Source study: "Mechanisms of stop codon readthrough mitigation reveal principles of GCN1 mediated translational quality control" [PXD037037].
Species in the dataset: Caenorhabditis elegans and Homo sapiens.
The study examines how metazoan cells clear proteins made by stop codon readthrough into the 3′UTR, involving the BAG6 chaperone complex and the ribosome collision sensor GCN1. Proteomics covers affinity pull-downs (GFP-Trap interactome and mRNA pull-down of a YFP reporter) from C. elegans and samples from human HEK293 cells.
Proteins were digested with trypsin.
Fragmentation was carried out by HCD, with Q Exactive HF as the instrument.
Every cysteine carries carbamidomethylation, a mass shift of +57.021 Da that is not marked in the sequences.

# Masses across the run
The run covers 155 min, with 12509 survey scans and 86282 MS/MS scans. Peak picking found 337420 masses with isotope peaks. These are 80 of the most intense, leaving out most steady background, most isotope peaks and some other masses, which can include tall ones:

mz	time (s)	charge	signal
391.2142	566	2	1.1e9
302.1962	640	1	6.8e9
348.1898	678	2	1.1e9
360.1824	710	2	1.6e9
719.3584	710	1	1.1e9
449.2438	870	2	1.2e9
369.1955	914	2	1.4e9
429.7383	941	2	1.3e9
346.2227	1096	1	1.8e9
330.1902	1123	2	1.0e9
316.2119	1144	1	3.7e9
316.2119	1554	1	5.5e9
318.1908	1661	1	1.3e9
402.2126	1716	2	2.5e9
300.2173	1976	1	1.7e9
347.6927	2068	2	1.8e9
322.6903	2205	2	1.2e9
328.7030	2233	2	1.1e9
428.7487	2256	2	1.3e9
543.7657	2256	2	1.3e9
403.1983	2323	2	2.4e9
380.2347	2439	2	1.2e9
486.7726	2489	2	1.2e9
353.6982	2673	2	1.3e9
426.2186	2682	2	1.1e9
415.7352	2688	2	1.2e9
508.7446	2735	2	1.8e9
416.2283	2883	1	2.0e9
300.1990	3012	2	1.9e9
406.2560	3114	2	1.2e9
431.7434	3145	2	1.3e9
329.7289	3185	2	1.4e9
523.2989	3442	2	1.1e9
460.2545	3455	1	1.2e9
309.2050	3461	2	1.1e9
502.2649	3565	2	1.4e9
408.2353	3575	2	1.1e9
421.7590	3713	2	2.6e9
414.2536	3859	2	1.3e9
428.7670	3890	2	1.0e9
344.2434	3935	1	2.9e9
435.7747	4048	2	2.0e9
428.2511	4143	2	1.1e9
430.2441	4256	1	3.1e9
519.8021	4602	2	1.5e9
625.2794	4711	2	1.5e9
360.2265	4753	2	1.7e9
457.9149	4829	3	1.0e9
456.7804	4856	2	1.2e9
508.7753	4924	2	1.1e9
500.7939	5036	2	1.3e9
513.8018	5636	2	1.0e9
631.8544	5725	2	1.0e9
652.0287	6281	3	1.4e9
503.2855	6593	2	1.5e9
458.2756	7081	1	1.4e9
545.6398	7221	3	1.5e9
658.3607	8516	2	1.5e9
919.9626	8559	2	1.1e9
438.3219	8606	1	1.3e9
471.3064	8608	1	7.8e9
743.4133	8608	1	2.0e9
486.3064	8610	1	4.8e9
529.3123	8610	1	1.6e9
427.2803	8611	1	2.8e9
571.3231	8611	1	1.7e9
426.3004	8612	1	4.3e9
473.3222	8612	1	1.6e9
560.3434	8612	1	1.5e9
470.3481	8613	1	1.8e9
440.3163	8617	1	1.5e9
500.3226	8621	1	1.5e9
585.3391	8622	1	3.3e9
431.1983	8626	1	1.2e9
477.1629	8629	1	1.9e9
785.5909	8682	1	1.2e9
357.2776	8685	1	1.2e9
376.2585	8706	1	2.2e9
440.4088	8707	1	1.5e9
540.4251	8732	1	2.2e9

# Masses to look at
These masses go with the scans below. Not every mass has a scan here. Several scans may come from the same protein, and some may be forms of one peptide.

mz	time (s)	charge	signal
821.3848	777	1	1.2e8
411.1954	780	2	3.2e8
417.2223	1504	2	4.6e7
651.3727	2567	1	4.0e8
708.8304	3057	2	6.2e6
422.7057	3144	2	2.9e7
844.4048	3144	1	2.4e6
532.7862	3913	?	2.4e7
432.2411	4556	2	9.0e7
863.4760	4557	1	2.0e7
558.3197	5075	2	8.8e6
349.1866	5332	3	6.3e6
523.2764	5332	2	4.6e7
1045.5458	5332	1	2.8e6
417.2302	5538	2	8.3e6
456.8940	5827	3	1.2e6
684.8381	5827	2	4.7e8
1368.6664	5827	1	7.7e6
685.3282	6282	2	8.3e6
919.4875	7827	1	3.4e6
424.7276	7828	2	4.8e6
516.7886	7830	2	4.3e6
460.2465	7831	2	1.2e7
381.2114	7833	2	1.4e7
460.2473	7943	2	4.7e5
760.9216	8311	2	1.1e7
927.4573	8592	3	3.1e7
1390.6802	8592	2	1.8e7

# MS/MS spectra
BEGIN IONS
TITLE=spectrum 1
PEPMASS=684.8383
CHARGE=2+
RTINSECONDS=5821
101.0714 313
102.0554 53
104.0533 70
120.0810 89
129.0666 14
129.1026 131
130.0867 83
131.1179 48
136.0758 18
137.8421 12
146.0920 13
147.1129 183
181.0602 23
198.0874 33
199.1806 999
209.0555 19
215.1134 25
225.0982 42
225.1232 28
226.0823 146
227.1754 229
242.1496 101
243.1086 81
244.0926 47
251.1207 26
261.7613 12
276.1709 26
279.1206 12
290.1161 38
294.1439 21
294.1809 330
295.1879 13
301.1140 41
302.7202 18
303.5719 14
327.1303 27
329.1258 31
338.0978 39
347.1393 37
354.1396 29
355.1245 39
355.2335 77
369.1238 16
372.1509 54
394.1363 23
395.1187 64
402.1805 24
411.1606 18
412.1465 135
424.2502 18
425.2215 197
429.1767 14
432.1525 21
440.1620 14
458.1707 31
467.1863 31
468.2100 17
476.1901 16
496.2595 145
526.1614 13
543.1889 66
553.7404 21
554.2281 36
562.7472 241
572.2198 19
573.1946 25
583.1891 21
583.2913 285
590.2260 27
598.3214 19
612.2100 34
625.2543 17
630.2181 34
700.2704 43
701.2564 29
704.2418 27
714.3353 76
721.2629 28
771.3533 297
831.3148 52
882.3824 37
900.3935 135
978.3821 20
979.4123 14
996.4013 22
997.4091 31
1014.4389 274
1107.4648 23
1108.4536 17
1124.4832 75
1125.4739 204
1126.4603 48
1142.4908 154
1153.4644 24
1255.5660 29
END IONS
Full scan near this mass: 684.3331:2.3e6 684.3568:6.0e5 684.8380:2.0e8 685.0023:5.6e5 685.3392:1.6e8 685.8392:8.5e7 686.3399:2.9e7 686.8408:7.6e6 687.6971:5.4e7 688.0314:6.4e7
ID: IIQNEGMSAMFK (99%)
Interpreted peaks: 101.0714 imm(Q), 102.0554 imm(E), 104.0533 imm(M), 120.0810 imm(F), 129.1026 y1-H2O, 130.0867 y1-NH3, 147.1129 y1, 199.1806 a2, 215.1134 int. QN-CO, 226.0823 int. NE-H2O, 227.1754 b2, 242.1496 int. IQ, 243.1086 int. QN, 244.0926 int. NE, 276.1709 y2-H2O, 290.1161 int. MSA, 294.1809 y2, 301.1140 int. NEG, 347.1393 int. GMSA, 354.1396 int. QNE-H2O, 355.2335 b3, 372.1509 int. QNE, 425.2215 y3, 432.1525 int. NEGM, 496.2595 y4, 562.7472 y10-H2O^2, 583.2913 y5, 598.3214 b5, 714.3353 y6, 771.3533 y7, 882.3824 y8-H2O, 900.3935 y8, 997.4091 y9-NH3, 1014.4389 y9, 1124.4832 y10-H2O, 1125.4739 y10-NH3, 1142.4908 y10

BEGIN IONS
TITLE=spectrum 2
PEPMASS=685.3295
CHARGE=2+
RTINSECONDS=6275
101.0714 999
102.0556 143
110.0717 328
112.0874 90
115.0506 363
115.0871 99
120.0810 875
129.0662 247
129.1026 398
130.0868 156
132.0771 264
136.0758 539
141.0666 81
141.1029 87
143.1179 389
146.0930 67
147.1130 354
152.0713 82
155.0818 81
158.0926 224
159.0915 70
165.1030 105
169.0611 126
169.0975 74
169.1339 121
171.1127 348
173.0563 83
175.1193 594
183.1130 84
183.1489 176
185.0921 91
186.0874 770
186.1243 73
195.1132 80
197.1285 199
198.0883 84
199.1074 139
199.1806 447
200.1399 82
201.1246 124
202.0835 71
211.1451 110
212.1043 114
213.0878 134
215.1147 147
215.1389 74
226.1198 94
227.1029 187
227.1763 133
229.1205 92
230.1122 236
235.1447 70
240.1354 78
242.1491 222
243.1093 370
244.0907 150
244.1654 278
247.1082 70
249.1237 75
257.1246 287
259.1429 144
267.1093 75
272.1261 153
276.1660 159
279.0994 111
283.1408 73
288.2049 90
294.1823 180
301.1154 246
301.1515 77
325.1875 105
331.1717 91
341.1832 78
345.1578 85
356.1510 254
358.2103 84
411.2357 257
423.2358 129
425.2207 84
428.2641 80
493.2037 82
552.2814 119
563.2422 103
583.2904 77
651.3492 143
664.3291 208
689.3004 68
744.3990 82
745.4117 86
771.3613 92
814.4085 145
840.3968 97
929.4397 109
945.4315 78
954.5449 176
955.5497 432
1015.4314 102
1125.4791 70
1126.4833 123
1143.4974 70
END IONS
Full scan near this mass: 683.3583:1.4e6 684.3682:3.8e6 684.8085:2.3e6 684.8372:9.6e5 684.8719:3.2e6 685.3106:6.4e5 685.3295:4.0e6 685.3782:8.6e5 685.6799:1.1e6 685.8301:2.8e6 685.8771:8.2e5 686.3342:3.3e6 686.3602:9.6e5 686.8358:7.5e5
Compared with scan 1, this peptide measures about 0.98 Da heavier. Recurring here: that scan's b2, y1, y2, y3, y5 and y7. Shifted by that mass: scan 1's y9 to 1015.4314, y10 to 1143.4974.
ID: IIQN(+0.98)EGMSAMFK (80%)
Interpreted peaks: 101.0714 imm(Q), 102.0556 imm(E), 120.0810 imm(F), 129.1026 y1-H2O, 130.0868 y1-NH3, 147.1130 y1, 199.1806 a2, 227.1763 b2, 294.1823 y2, 425.2207 y3, 563.2422 y10-H2O^2, 583.2904 y5, 771.3613 y7, 945.4315 b9, 1015.4314 y9, 1125.4791 y10-H2O, 1143.4974 y10

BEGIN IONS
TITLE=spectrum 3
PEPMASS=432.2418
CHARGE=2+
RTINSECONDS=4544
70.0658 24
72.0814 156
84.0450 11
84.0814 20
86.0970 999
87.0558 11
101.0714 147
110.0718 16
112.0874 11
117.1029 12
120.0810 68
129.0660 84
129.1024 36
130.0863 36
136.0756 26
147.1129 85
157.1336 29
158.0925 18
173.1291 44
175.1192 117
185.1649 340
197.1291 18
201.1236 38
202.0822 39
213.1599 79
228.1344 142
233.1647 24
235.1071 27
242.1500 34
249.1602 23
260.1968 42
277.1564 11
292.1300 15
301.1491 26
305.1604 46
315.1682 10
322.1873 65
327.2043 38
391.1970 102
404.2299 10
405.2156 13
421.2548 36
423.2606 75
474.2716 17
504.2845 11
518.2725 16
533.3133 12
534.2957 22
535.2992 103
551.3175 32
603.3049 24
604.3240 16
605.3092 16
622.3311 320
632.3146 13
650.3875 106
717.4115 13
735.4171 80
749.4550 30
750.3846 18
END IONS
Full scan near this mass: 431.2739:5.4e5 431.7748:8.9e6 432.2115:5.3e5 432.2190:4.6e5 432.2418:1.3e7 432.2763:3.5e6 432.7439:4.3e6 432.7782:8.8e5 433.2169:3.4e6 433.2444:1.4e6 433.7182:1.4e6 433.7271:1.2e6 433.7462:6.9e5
ID: GALSNVFR (99%)
Interpreted peaks: 72.0814 imm(V), 86.0970 imm(L/I), 87.0558 imm(N), 101.0714 a2, 112.0874 imm(R-NH3), 120.0810 imm(F), 129.0660 b2, 158.0925 y1-NH3, 173.1291 int. LS-CO, 175.1192 y1, 201.1236 int. LS, 202.0822 int. SN, 242.1500 b3, 301.1491 int. SNV, 305.1604 y2-NH3, 315.1682 int. LSN, 322.1873 y2, 404.2299 y3-NH3, 421.2548 y3, 518.2725 y4-NH3, 535.2992 y4, 604.3240 y5-H2O, 605.3092 y5-NH3, 622.3311 y5, 717.4115 y6-H2O, 735.4171 y6

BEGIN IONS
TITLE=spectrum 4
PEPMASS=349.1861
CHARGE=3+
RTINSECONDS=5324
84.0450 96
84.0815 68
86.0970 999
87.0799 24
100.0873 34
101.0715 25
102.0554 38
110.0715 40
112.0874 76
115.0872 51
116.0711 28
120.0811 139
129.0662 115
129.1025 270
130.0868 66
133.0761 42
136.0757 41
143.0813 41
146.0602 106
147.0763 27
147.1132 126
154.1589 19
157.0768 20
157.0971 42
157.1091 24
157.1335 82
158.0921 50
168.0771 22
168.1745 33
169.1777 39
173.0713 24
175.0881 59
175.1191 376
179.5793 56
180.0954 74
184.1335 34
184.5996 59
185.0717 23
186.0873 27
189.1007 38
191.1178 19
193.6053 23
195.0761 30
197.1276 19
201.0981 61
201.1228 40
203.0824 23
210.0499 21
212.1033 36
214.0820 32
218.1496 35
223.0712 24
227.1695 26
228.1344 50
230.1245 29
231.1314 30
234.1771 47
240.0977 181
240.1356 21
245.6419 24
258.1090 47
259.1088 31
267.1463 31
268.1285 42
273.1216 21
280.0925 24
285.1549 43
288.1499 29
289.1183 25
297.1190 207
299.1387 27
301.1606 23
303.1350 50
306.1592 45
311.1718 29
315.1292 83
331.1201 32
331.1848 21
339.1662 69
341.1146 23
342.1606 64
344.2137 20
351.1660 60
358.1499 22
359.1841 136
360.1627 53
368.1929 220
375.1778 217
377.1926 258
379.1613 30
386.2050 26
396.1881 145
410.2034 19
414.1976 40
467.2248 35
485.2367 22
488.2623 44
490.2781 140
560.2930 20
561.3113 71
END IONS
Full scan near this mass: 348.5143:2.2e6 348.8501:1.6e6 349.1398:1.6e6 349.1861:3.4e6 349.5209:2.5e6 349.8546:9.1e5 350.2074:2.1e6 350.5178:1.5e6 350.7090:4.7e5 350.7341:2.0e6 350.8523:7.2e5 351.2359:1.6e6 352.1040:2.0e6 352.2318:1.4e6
ID: EQGVAALW(+15.99)R (90%)
Interpreted peaks: 84.0450 imm(E-H2O), 86.0970 imm(L/I), 101.0715 imm(Q), 102.0554 a1, 112.0874 imm(R-NH3), 115.0872 int. AA-CO, 129.1025 int. GV-CO, 143.0813 int. AA, 157.0971 int. GV, 157.1091 y1-H2O, 158.0921 y1-NH3, 175.1191 y1, 186.0873 int. QG, 189.1007 y2^2, 228.1344 int. GVA, 240.0977 b2-H2O, 245.6419 y3^2, 258.1090 b2, 285.1549 int. QGV, 297.1190 b3-H2O, 315.1292 b3, 359.1841 y2-H2O, 360.1627 y2-NH3, 377.1926 y2, 386.2050 y7-NH3^2, 396.1881 b4-H2O, 414.1976 b4, 467.2248 b5-H2O, 485.2367 b5, 490.2781 y3, 561.3113 y4

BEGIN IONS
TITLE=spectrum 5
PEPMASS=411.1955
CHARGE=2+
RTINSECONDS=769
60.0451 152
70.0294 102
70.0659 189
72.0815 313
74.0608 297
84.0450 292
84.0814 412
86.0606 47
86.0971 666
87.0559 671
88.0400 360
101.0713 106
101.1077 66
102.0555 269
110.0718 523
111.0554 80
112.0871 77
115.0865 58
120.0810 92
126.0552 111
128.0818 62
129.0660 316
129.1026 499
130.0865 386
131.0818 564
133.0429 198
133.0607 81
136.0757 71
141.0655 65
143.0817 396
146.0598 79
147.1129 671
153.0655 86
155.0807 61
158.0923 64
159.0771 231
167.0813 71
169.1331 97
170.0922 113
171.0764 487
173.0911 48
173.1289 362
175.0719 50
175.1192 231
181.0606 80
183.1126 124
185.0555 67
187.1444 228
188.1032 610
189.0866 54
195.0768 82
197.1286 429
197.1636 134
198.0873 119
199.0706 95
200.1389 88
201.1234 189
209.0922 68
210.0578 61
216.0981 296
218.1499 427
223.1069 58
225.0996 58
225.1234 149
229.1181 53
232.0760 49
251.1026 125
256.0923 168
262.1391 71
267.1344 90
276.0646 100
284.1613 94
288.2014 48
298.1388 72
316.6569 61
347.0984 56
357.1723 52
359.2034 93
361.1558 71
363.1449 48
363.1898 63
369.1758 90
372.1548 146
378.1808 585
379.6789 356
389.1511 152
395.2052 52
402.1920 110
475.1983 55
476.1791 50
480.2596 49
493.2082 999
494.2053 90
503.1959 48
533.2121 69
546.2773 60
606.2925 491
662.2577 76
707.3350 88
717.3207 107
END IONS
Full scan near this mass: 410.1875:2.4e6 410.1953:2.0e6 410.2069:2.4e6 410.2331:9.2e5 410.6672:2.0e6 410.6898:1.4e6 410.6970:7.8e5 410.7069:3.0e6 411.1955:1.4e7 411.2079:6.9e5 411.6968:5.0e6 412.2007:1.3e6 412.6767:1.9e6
ID: NTLDCAK (99%)
Interpreted peaks: 74.0608 imm(T), 84.0814 imm(K-NH3), 86.0971 imm(L/I), 87.0559 a1, 88.0400 imm(D), 101.1077 imm(K), 129.1026 y1-H2O, 130.0865 y1-NH3, 133.0429 imm(C(cam)), 147.1129 y1, 188.1032 a2, 198.0873 b2-H2O, 199.0706 b2-NH3, 200.1389 y2-H2O, 201.1234 y2-NH3, 216.0981 b2, 218.1499 y2, 361.1558 y3-NH3, 378.1808 y3, 389.1511 int. LDC, 402.1920 prec-H2O^2, 475.1983 y4-H2O, 476.1791 y4-NH3, 493.2082 y4, 606.2925 y5, 707.3350 y6

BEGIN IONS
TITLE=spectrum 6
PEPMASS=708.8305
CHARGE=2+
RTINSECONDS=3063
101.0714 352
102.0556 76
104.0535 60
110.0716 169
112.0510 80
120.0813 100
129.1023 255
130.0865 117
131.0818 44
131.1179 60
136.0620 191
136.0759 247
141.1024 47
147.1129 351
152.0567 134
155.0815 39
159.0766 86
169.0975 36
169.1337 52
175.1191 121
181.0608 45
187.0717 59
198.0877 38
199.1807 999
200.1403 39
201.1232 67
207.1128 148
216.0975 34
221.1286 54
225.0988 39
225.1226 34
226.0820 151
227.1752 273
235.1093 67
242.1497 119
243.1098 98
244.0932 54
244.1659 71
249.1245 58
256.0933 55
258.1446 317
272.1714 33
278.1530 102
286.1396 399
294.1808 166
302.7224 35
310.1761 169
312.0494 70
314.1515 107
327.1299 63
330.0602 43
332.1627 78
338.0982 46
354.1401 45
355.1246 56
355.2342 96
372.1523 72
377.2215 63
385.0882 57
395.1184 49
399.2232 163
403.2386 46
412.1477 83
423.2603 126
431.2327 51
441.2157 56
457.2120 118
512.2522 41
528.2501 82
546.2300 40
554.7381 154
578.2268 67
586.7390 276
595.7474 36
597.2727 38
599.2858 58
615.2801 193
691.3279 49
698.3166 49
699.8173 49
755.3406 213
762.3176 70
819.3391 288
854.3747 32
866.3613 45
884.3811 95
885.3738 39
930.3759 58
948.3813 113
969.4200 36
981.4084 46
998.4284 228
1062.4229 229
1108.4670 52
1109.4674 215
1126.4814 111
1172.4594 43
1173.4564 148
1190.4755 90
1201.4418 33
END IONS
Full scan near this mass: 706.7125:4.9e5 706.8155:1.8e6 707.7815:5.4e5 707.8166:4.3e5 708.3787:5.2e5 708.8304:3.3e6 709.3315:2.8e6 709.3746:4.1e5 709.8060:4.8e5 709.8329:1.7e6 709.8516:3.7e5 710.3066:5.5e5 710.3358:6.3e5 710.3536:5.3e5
Against scan 1, the neutral mass is about 47.98 Da heavier. Shared peaks include that scan's b2, b3, y1 and y2. Moved by the same mass: scan 1's y6 to 762.3176, y7 to 819.3391, y8 to 948.3813, y9 to 1062.4229, y10 to 1190.4755.
ID: IIQNEGM(+15.99)SAM(+31.99)FK (90%)
Interpreted peaks: 101.0714 imm(Q), 102.0556 imm(E), 104.0535 imm(M), 120.0813 imm(F), 129.1023 y1-H2O, 130.0865 y1-NH3, 147.1129 y1, 199.1807 a2, 227.1752 b2, 294.1808 y2, 354.1401 int. QNE-H2O, 355.2342 b3, 372.1523 int. QNE, 457.2120 y3, 528.2501 y4, 586.7390 y10-H2O^2, 595.7474 y10^2, 597.2727 y5-H2O, 615.2801 y5, 698.3166 y6-CH4SO, 699.8173 prec-H2O^2, 755.3406 y7-CH4SO, 762.3176 y6, 819.3391 y7, 884.3811 y8-CH4SO, 930.3759 y8-H2O, 948.3813 y8, 998.4284 y9-CH4SO, 1062.4229 y9, 1126.4814 y10-CH4SO, 1173.4564 y10-NH3, 1190.4755 y10

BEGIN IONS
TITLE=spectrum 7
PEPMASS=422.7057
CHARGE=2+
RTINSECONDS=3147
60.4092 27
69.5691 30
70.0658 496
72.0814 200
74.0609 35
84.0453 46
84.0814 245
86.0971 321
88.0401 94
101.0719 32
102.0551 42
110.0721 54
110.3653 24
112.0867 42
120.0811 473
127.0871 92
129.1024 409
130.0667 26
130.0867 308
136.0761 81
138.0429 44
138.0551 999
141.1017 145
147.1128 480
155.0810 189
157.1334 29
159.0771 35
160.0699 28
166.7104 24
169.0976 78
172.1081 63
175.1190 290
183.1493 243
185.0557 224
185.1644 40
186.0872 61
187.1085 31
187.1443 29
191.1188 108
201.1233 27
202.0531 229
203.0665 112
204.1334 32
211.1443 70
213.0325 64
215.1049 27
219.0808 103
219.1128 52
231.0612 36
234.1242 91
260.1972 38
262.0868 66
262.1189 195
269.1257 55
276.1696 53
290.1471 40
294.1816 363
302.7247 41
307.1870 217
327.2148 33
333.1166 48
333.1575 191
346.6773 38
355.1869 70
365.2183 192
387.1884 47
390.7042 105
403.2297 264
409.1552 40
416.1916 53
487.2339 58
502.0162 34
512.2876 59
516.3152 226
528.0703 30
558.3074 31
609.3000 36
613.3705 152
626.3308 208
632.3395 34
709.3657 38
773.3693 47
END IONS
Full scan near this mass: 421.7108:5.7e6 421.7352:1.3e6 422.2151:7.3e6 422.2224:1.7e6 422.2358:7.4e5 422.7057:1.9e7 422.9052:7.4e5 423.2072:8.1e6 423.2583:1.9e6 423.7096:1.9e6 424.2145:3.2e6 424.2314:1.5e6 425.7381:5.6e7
ID: AM(+15.99)NFAFK (99%)
Interpreted peaks: 84.0814 imm(K-NH3), 120.0811 imm(F), 129.1024 y1-H2O, 130.0867 y1-NH3, 147.1128 y1, 155.0810 b2-CH4SO, 219.0808 b2, 269.1257 b3-CH4SO, 276.1696 y2-H2O, 294.1816 y2, 333.1575 int. NFA, 355.1869 y6-CH4SO^2, 365.2183 y3, 387.1884 y6^2, 390.7042 prec-CH4SO^2, 409.1552 int. M(+15.99)NF, 416.1916 b4-CH4SO, 487.2339 b5-CH4SO, 512.2876 y4, 609.3000 y5-NH3, 626.3308 y5, 709.3657 y6-CH4SO, 773.3693 y6

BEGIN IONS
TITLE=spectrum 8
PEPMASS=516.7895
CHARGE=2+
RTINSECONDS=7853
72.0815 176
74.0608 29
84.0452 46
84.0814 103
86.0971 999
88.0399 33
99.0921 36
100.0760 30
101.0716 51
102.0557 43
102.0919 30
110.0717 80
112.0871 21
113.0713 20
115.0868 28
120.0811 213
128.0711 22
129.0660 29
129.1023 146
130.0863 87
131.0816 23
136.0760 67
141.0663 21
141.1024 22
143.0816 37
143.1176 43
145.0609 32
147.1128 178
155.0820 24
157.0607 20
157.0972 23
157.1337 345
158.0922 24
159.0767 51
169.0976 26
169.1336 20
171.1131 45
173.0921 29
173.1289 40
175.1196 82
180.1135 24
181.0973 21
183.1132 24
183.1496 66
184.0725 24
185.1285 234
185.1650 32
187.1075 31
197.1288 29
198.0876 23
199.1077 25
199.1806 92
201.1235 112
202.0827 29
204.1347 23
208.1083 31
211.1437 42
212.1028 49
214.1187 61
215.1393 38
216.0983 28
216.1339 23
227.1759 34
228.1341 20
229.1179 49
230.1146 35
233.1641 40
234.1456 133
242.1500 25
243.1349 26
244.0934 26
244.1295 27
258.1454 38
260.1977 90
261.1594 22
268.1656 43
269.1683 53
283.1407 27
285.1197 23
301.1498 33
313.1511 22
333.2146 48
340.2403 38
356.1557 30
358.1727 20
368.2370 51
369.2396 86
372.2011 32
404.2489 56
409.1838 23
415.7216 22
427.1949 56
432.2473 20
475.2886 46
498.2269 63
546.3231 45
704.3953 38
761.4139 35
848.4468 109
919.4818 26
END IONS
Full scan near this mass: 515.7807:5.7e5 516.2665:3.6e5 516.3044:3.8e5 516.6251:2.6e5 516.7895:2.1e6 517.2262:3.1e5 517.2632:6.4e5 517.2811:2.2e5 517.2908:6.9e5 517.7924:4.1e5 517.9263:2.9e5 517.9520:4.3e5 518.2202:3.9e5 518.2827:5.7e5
ID: LASGGTAAAVSK (99%)
Interpreted peaks: 72.0815 imm(V), 74.0608 imm(T), 84.0814 imm(K-NH3), 86.0971 imm(L/I), 115.0868 int. AA-CO, 129.1023 y1-H2O, 130.0863 y1-NH3, 131.0816 int. AS-CO, 141.0663 int. AS-H2O, 143.0816 int. AA, 143.1176 int. AV-CO, 145.0609 int. SG, 147.1128 y1, 155.0820 int. TA-H2O, 157.1337 a2, 159.0767 int. AS, 169.0976 int. VS-H2O, 171.1131 int. AV, 173.0921 int. TA, 184.0725 int. SGG-H2O, 185.1285 b2, 187.1075 int. VS, 198.0876 int. ASG-H2O, 202.0827 int. SGG, 212.1028 int. GTA-H2O, 214.1187 int. AAA, 216.0983 int. ASG, 216.1339 y2-H2O, 230.1146 int. GTA, 234.1456 y2, 242.1500 int. AAV, 244.1295 int. TAA, 258.1454 int. AVS, 301.1498 int. GTAA, 333.2146 y3, 372.2011 y9-H2O^2, 404.2489 y4, 415.7216 y10-H2O^2, 475.2886 y5, 546.3231 y6, 704.3953 y8, 761.4139 y9, 848.4468 y10, 919.4818 y11

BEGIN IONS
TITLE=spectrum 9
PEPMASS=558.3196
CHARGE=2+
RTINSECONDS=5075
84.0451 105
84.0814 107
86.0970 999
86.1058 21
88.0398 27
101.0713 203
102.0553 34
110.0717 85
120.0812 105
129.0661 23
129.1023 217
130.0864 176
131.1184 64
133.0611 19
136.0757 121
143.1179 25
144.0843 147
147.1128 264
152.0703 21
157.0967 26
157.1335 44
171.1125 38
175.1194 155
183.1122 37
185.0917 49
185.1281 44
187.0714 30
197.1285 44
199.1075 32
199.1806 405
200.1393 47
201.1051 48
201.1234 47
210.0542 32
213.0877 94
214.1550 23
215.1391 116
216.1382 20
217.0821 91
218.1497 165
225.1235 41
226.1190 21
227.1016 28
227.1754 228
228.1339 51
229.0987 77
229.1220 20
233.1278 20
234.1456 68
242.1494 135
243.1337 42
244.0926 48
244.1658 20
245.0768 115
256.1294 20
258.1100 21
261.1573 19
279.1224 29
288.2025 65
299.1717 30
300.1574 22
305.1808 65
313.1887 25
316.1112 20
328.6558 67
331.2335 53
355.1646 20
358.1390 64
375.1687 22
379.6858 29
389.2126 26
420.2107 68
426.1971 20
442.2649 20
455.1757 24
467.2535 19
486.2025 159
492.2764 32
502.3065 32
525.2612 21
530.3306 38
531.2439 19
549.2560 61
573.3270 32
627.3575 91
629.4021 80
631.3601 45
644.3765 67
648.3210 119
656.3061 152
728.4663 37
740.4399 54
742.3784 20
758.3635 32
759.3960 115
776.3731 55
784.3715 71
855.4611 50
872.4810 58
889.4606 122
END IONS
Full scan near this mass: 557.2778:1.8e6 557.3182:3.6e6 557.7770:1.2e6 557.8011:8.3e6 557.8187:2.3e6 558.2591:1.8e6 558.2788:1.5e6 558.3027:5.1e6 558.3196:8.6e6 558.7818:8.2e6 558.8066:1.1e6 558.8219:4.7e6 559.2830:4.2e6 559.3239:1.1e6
ID: LLLQVQ(+0.98)DASK (98%)
Interpreted peaks: 84.0451 imm(Q-NH3), 84.0814 imm(K-NH3), 86.0970 imm(L/I), 88.0398 imm(D), 101.0713 imm(Q), 129.1023 y1-H2O, 130.0864 y1-NH3, 147.1128 y1, 199.1806 a2, 216.1382 y2-H2O, 227.1754 b2, 234.1456 y2, 305.1808 y3, 316.1112 int. Q(+0.98)DA, 379.6858 y7-H2O^2, 420.2107 y4, 531.2439 y5-H2O, 549.2560 y5, 648.3210 y6, 758.3635 y7-H2O, 776.3731 y7, 889.4606 y8

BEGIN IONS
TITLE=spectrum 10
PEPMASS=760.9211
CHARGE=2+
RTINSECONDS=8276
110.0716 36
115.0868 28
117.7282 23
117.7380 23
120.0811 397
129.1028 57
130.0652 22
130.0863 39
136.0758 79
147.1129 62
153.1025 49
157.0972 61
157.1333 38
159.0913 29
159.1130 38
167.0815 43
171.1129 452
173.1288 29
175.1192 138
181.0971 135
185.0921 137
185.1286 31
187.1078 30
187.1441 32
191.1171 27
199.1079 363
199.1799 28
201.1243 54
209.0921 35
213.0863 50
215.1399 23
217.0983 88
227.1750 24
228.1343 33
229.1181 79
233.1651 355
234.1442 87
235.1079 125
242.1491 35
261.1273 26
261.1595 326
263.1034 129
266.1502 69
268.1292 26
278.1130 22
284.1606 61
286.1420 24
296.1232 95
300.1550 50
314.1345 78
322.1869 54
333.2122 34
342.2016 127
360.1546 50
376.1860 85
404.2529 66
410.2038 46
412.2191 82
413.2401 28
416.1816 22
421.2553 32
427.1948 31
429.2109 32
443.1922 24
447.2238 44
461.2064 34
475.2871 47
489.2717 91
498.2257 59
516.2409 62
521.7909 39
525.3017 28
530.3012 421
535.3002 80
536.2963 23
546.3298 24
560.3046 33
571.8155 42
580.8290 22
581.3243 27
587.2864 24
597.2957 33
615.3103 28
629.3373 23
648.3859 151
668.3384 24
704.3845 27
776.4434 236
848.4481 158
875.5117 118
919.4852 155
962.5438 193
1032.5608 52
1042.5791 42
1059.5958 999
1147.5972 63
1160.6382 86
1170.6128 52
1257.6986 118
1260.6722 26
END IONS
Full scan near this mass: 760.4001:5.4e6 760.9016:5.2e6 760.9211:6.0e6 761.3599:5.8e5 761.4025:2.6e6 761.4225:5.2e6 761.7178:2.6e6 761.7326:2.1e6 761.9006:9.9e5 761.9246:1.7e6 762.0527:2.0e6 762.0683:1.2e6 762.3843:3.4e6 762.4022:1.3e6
Relative to scan 8, the neutral mass is about 488.26 Da heavier. Shared peaks include scan 8's y2, y3, y4, y5, y6, y8, y10 and y11.
ID: FLIDLASGGTAAAVSK (99%)
Interpreted peaks: 120.0811 imm(F), 129.1028 y1-H2O, 130.0863 y1-NH3, 147.1129 y1, 233.1651 a2, 234.1442 y2, 242.1491 int. AAV, 261.1595 b2, 300.1550 int. DLA, 333.2122 y3, 342.2016 int. LID, 404.2529 y4, 413.2401 int. IDLA, 475.2871 y5, 489.2717 b4, 546.3298 y6, 704.3845 y8, 848.4481 y10, 919.4852 y11, 1032.5608 y12, 1147.5972 y13, 1170.6128 b13-H2O, 1260.6722 y14
Looks chimeric with: FDPTPSVQLNVFR [z=2] - 175.1192 y1, 263.1034 b2, 322.1869 y2, 360.1546 b3, 421.2553 y3, 461.2064 b4, 535.3002 y4, 648.3859 y5, 776.4434 y6, 875.5117 y7, 962.5438 y8, 1059.5958 y9, 1160.6382 y10, 1257.6986 y11

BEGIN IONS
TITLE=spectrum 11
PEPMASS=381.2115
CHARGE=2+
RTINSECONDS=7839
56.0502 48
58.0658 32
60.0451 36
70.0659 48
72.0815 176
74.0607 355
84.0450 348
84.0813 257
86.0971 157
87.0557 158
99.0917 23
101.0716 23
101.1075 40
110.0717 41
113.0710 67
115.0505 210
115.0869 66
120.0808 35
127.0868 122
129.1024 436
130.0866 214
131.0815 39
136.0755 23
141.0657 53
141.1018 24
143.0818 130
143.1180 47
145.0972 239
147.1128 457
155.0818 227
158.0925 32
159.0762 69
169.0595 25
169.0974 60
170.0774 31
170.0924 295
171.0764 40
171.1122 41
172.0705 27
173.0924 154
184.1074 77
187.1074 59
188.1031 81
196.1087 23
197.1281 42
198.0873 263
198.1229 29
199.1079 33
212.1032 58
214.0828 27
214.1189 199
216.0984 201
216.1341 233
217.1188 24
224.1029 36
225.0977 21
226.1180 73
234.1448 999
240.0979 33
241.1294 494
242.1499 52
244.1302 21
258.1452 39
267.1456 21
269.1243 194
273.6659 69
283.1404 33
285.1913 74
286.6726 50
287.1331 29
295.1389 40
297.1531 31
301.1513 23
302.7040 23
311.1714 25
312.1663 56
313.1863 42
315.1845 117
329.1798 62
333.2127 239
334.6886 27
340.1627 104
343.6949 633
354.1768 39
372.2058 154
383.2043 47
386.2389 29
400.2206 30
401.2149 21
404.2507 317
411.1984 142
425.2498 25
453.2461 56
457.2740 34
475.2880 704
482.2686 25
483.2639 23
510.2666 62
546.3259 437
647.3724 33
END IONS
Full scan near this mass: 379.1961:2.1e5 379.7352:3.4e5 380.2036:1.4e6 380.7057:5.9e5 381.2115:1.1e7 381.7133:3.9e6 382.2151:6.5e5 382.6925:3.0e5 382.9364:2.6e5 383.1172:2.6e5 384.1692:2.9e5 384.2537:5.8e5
Compared with scan 8, this peptide measures about 271.16 Da lighter. The peaks in common include scan 8's y1, y2, y3, y4, y5 and y6.
ID: GGTAAAVSK (99%)
Interpreted peaks: 60.0451 imm(S), 72.0815 imm(V), 74.0607 imm(T), 84.0813 imm(K-NH3), 87.0557 a2, 101.1075 imm(K), 115.0505 b2, 115.0869 int. AA-CO, 129.1024 y1-H2O, 130.0866 y1-NH3, 131.0815 int. GT-CO, 141.0657 int. GT-H2O, 143.0818 int. AA, 143.1180 int. AV-CO, 145.0972 int. TA-CO, 147.1128 y1, 155.0818 int. TA-H2O, 159.0762 int. GT, 169.0974 int. VS-H2O, 171.1122 int. AV, 173.0924 int. TA, 187.1074 int. VS, 188.1031 a3, 198.0873 b3-H2O, 214.1189 int. AAA, 216.0984 b3, 216.1341 y2-H2O, 217.1188 y2-NH3, 226.1180 int. TAA-H2O, 234.1448 y2, 242.1499 int. AAV, 244.1302 int. TAA, 258.1452 int. AVS, 269.1243 b4-H2O, 273.6659 y6^2, 287.1331 b4, 301.1513 int. GTAA, 313.1863 int. AAAV, 315.1845 y7-H2O^2, 329.1798 int. AAVS, 333.2127 y3, 340.1627 b5-H2O, 343.6949 y8-H2O^2, 372.2058 prec-H2O^2, 386.2389 y4-H2O, 404.2507 y4, 411.1984 b6-H2O, 457.2740 y5-H2O, 475.2880 y5, 510.2666 b7-H2O, 546.3259 y6, 647.3724 y7

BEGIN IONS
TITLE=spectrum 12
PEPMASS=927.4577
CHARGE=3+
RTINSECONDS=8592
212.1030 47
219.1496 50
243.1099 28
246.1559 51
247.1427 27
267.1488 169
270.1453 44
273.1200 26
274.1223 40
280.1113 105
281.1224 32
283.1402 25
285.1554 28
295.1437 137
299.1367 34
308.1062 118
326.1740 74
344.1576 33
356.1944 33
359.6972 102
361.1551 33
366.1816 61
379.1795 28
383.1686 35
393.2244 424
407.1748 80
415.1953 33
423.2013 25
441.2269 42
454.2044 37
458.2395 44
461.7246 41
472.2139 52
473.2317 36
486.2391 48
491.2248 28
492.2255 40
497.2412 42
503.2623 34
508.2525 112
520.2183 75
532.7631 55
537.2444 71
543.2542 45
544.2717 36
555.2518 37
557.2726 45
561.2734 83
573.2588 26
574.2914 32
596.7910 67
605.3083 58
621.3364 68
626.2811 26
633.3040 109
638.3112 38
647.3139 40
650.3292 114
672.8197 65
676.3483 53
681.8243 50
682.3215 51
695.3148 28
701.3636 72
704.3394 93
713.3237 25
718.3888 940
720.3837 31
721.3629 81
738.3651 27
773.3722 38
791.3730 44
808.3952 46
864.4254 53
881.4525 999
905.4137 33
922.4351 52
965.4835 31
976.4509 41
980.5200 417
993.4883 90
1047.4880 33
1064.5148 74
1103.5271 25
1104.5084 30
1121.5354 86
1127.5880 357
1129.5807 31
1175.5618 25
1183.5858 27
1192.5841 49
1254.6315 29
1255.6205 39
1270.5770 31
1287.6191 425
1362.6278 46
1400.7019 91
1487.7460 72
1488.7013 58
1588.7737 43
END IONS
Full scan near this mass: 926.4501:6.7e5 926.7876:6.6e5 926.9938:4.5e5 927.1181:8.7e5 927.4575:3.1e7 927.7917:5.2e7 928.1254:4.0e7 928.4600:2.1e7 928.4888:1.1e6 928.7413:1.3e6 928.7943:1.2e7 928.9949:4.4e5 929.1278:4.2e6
ID: FFAGNLASGGAAGATSLCFVYPLDFAR (99%)
Interpreted peaks: 219.1496 int. FV-CO, 243.1099 int. AGN, 246.1559 y2, 247.1427 int. FV, 267.1488 a2, 273.1200 int. ASGG, 274.1223 int. LC, 280.1113 int. CF-CO, 285.1554 int. GNL, 295.1437 b2, 308.1062 int. CF, 356.1944 int. AGNL, 359.6972 y6^2, 361.1551 int. SLC, 366.1816 b3, 393.2244 y3, 407.1748 int. CFV, 423.2013 b4, 441.2269 y7^2, 491.2248 y4-NH3, 508.2525 y4, 520.2183 b5-NH3, 537.2444 b5, 621.3364 y5, 633.3040 b6-NH3, 650.3292 b6, 701.3636 y6-NH3, 704.3394 b7-NH3, 718.3888 y6, 721.3629 b7, 791.3730 b8-NH3, 808.3952 b8, 864.4254 y7-NH3, 881.4525 y7, 905.4137 b10-NH3, 922.4351 b10, 965.4835 a11, 976.4509 b11-NH3, 980.5200 y8, 993.4883 b11, 1047.4880 b12-NH3, 1064.5148 b12, 1103.5271 b13-H2O, 1104.5084 b13-NH3, 1121.5354 b13, 1127.5880 y9, 1192.5841 b14, 1287.6191 y10, 1400.7019 y11, 1487.7460 y12, 1588.7737 y13

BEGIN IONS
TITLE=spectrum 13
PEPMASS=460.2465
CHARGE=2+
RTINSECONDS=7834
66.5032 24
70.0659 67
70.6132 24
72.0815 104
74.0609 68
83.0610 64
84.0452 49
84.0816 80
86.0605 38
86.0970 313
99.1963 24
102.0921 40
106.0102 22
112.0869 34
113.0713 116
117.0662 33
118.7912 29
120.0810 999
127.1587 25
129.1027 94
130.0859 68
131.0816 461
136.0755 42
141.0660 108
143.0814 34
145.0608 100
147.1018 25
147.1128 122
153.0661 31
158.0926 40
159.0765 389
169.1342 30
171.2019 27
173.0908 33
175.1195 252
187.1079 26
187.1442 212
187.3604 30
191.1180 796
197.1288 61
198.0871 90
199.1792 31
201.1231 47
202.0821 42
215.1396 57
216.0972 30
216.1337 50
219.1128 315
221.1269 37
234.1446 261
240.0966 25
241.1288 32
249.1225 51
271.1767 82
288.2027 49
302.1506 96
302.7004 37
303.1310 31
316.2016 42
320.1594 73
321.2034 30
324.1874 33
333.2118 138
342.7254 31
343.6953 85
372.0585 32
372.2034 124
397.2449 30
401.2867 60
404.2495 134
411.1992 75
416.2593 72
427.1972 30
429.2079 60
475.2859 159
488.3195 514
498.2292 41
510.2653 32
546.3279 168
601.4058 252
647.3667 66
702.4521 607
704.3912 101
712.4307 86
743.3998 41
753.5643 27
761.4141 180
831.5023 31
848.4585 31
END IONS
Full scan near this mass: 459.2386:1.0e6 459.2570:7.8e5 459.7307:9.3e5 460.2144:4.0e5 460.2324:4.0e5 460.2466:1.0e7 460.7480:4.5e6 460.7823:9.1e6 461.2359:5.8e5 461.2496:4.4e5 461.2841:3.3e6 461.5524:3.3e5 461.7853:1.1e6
Relative to scan 8, the neutral mass is about 113.09 Da lighter. The two peak together, so the shorter may have broken off the longer in the ion source. Shared peaks include scan 8's y1, y2, y3, y4, y5, y6, y8 and y9.
ID: ASGGTAAAVSK (99%)
Interpreted peaks: 72.0815 imm(V), 74.0609 imm(T), 84.0816 imm(K-NH3), 129.1027 y1-H2O, 130.0859 y1-NH3, 131.0816 a2, 141.0660 b2-H2O, 147.1128 y1, 159.0765 b2, 198.0871 b3-H2O, 202.0821 int. SGG, 216.0972 b3, 216.1337 y2-H2O, 234.1446 y2, 303.1310 int. SGGT, 324.1874 y7^2, 333.2118 y3, 343.6953 y8-H2O^2, 372.2034 y9-H2O^2, 404.2495 y4, 427.1972 b6-H2O, 475.2859 y5, 498.2292 b7-H2O, 546.3279 y6, 647.3667 y7, 704.3912 y8, 743.3998 y9-H2O, 761.4141 y9

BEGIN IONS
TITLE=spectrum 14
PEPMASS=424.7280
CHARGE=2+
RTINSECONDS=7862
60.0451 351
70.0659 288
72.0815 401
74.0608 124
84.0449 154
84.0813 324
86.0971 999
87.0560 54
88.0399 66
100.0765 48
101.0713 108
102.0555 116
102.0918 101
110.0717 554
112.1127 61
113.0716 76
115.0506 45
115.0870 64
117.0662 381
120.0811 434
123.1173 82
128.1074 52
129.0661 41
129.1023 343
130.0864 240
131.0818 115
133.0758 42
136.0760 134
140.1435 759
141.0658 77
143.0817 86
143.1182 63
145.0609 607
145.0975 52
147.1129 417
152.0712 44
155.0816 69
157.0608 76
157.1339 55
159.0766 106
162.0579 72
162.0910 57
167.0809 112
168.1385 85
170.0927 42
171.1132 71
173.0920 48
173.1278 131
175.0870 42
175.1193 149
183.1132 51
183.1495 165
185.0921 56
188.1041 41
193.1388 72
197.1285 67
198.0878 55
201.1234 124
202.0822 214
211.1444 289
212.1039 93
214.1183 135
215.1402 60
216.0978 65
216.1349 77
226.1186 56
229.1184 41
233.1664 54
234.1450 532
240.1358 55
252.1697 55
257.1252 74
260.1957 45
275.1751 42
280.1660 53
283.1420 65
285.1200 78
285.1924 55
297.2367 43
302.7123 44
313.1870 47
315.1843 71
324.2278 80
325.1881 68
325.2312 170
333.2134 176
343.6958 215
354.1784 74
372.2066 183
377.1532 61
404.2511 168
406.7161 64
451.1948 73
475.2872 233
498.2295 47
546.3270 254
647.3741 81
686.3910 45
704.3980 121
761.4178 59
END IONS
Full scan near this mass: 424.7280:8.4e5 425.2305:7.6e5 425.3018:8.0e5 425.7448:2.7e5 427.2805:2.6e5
Relative to scan 13, the neutral mass is about 71.04 Da lighter. Recurring here: that scan's y2, y3, y4, y5, y6, y7, y8 and y9. Shifted by that mass: scan 13's b3 to 145.0609 (b2 here).
ID: SGGTAAAVSK (99%)
Interpreted peaks: 60.0451 a1, 72.0815 imm(V), 74.0608 imm(T), 84.0813 imm(K-NH3), 117.0662 a2, 129.1023 y1-H2O, 130.0864 y1-NH3, 145.0609 b2, 147.1129 y1, 198.0878 int. GGT-H2O, 202.0822 b3, 214.1183 int. AAA, 216.0978 int. GGT, 216.1349 y2-H2O, 234.1450 y2, 285.1200 b4-H2O, 313.1870 int. AAAV, 315.1843 y7-H2O^2, 333.2134 y3, 343.6958 y8-H2O^2, 372.2066 y9-H2O^2, 404.2511 y4, 475.2872 y5, 498.2295 b7-H2O, 546.3270 y6, 647.3741 y7, 704.3980 y8, 761.4178 y9

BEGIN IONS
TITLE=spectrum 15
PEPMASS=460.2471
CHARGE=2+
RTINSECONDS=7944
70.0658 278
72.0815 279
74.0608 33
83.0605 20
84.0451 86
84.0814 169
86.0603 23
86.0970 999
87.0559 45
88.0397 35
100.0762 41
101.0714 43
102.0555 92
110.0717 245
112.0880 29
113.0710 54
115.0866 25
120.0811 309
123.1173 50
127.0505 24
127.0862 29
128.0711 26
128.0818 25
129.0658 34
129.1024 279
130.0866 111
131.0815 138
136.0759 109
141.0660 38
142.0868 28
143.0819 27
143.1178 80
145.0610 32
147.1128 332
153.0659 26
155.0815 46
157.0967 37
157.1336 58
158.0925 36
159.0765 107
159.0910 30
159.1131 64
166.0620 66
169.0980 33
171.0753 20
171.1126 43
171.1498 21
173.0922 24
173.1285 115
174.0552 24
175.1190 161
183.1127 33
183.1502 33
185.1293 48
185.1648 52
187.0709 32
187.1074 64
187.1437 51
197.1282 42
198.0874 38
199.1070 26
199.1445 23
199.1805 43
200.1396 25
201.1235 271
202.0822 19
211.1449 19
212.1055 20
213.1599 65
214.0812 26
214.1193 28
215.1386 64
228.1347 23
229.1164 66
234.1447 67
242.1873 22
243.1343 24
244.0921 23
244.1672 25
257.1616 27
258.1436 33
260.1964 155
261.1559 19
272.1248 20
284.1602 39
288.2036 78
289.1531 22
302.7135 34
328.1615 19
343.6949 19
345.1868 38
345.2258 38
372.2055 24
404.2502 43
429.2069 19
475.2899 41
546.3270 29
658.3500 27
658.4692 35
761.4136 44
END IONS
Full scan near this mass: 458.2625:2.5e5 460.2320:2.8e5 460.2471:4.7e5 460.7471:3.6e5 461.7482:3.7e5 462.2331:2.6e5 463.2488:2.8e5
The same precursor as scan 13, but 2 min later. The peaks in common include that scan's b2, y1, y2, y4, y5, y6 and y9.
ID: ASGGTAAAVSK (99%)
Interpreted peaks: 72.0815 imm(V), 74.0608 imm(T), 84.0814 imm(K-NH3), 129.1024 y1-H2O, 130.0866 y1-NH3, 131.0815 a2, 141.0660 b2-H2O, 147.1128 y1, 159.0765 b2, 198.0874 b3-H2O, 234.1447 y2, 343.6949 y8-H2O^2, 372.2055 y9-H2O^2, 404.2502 y4, 475.2899 y5, 546.3270 y6, 761.4136 y9

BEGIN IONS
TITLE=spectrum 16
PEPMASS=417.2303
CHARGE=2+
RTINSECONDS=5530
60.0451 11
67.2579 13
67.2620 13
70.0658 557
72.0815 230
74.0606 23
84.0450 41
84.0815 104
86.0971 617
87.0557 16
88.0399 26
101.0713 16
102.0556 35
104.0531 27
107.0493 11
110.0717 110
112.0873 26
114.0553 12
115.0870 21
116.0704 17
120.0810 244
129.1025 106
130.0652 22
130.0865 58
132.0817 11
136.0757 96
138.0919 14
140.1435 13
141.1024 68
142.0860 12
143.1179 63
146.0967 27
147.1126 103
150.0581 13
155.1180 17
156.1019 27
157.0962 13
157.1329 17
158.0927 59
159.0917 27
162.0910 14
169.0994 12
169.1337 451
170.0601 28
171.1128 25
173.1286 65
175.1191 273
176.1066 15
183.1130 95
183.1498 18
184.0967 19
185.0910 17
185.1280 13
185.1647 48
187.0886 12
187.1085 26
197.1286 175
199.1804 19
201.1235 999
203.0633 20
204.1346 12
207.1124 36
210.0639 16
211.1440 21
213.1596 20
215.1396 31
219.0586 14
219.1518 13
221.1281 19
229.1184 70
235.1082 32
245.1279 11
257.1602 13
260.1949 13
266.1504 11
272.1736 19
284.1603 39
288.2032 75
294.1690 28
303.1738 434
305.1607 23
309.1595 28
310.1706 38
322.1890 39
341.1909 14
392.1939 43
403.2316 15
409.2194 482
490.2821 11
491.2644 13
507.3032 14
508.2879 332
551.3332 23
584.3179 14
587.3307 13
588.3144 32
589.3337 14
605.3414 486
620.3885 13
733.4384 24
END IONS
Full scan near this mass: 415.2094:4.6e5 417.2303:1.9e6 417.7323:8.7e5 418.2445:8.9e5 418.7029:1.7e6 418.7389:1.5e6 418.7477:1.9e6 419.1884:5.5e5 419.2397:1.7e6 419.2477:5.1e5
ID: DLPVSFR (85%)
Interpreted peaks: 60.0451 imm(S), 70.0658 imm(P), 72.0815 imm(V), 86.0971 imm(L/I), 88.0399 a1, 112.0873 imm(R-NH3), 120.0810 imm(F), 158.0927 y1-NH3, 169.1337 int. PV-CO, 175.1191 y1, 183.1498 int. LP-CO, 187.1085 int. VS, 197.1286 int. PV, 201.1235 a2, 207.1124 int. SF-CO, 211.1440 int. LP, 229.1184 b2, 235.1082 int. SF, 266.1504 int. PVS-H2O, 284.1603 int. PVS, 294.1690 y5-H2O^2, 303.1738 y5^2, 305.1607 y2-NH3, 322.1890 y2, 392.1939 y3-NH3, 409.2194 y3, 490.2821 y4-H2O, 491.2644 y4-NH3, 508.2879 y4, 587.3307 y5-H2O, 588.3144 y5-NH3, 605.3414 y5

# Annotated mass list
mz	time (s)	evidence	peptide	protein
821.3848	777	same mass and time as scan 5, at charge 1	NTLDCAK	ant-1.1
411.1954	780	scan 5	NTLDCAK	ant-1.1
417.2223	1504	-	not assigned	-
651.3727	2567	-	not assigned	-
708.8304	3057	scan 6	IIQNEGM(+15.99)SAM(+31.99)FK	ant-1.1
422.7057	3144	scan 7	AM(+15.99)NFAFK	ant-1.1
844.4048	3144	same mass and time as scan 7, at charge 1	AM(+15.99)NFAFK	ant-1.1
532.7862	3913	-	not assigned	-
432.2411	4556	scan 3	GALSNVFR	ant-1.1
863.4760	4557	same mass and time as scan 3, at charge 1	GALSNVFR	ant-1.1
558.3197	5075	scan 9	LLLQVQ(+0.98)DASK	ant-1.1
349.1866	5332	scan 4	EQGVAALW(+15.99)R	ant-1.1
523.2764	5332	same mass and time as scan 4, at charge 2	EQGVAALW(+15.99)R	ant-1.1
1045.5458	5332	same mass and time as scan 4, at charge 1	EQGVAALW(+15.99)R	ant-1.1
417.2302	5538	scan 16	DLPVSFR	nsun-2
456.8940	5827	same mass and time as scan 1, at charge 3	IIQNEGMSAMFK	ant-1.1
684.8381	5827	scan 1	IIQNEGMSAMFK	ant-1.1
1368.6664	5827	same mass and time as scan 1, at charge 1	IIQNEGMSAMFK	ant-1.1
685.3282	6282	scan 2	IIQN(+0.98)EGMSAMFK (uncertain)	ant-1.1, if the peptide is right
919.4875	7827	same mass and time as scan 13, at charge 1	ASGGTAAAVSK	ant-1.1
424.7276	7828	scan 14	SGGTAAAVSK	ant-1.1
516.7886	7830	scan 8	LASGGTAAAVSK	ant-1.1
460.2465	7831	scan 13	ASGGTAAAVSK	ant-1.1
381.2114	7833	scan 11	GGTAAAVSK	ant-1.1
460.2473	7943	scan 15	ASGGTAAAVSK	ant-1.1
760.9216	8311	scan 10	FLIDLASGGTAAAVSK	ant-1.1
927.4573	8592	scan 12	FFAGNLASGGAAGATSLCFVYPLDFAR	ant-1.1
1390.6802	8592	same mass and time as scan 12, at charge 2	FFAGNLASGGAAGATSLCFVYPLDFAR	ant-1.1

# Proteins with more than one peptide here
- Scans 1, 3, 4, 5, 6, 7, 8, 9, 10, 11, 12, 13, 14 and 15: 12 peptides of ADP/ATP translocase (ant-1.1, O45865). These scans cover residues 12-27, 38-47, 68-76, 90-96, 116-142, 255-261 and 263-282 of its 300 residues. Scan 2 may belong here too.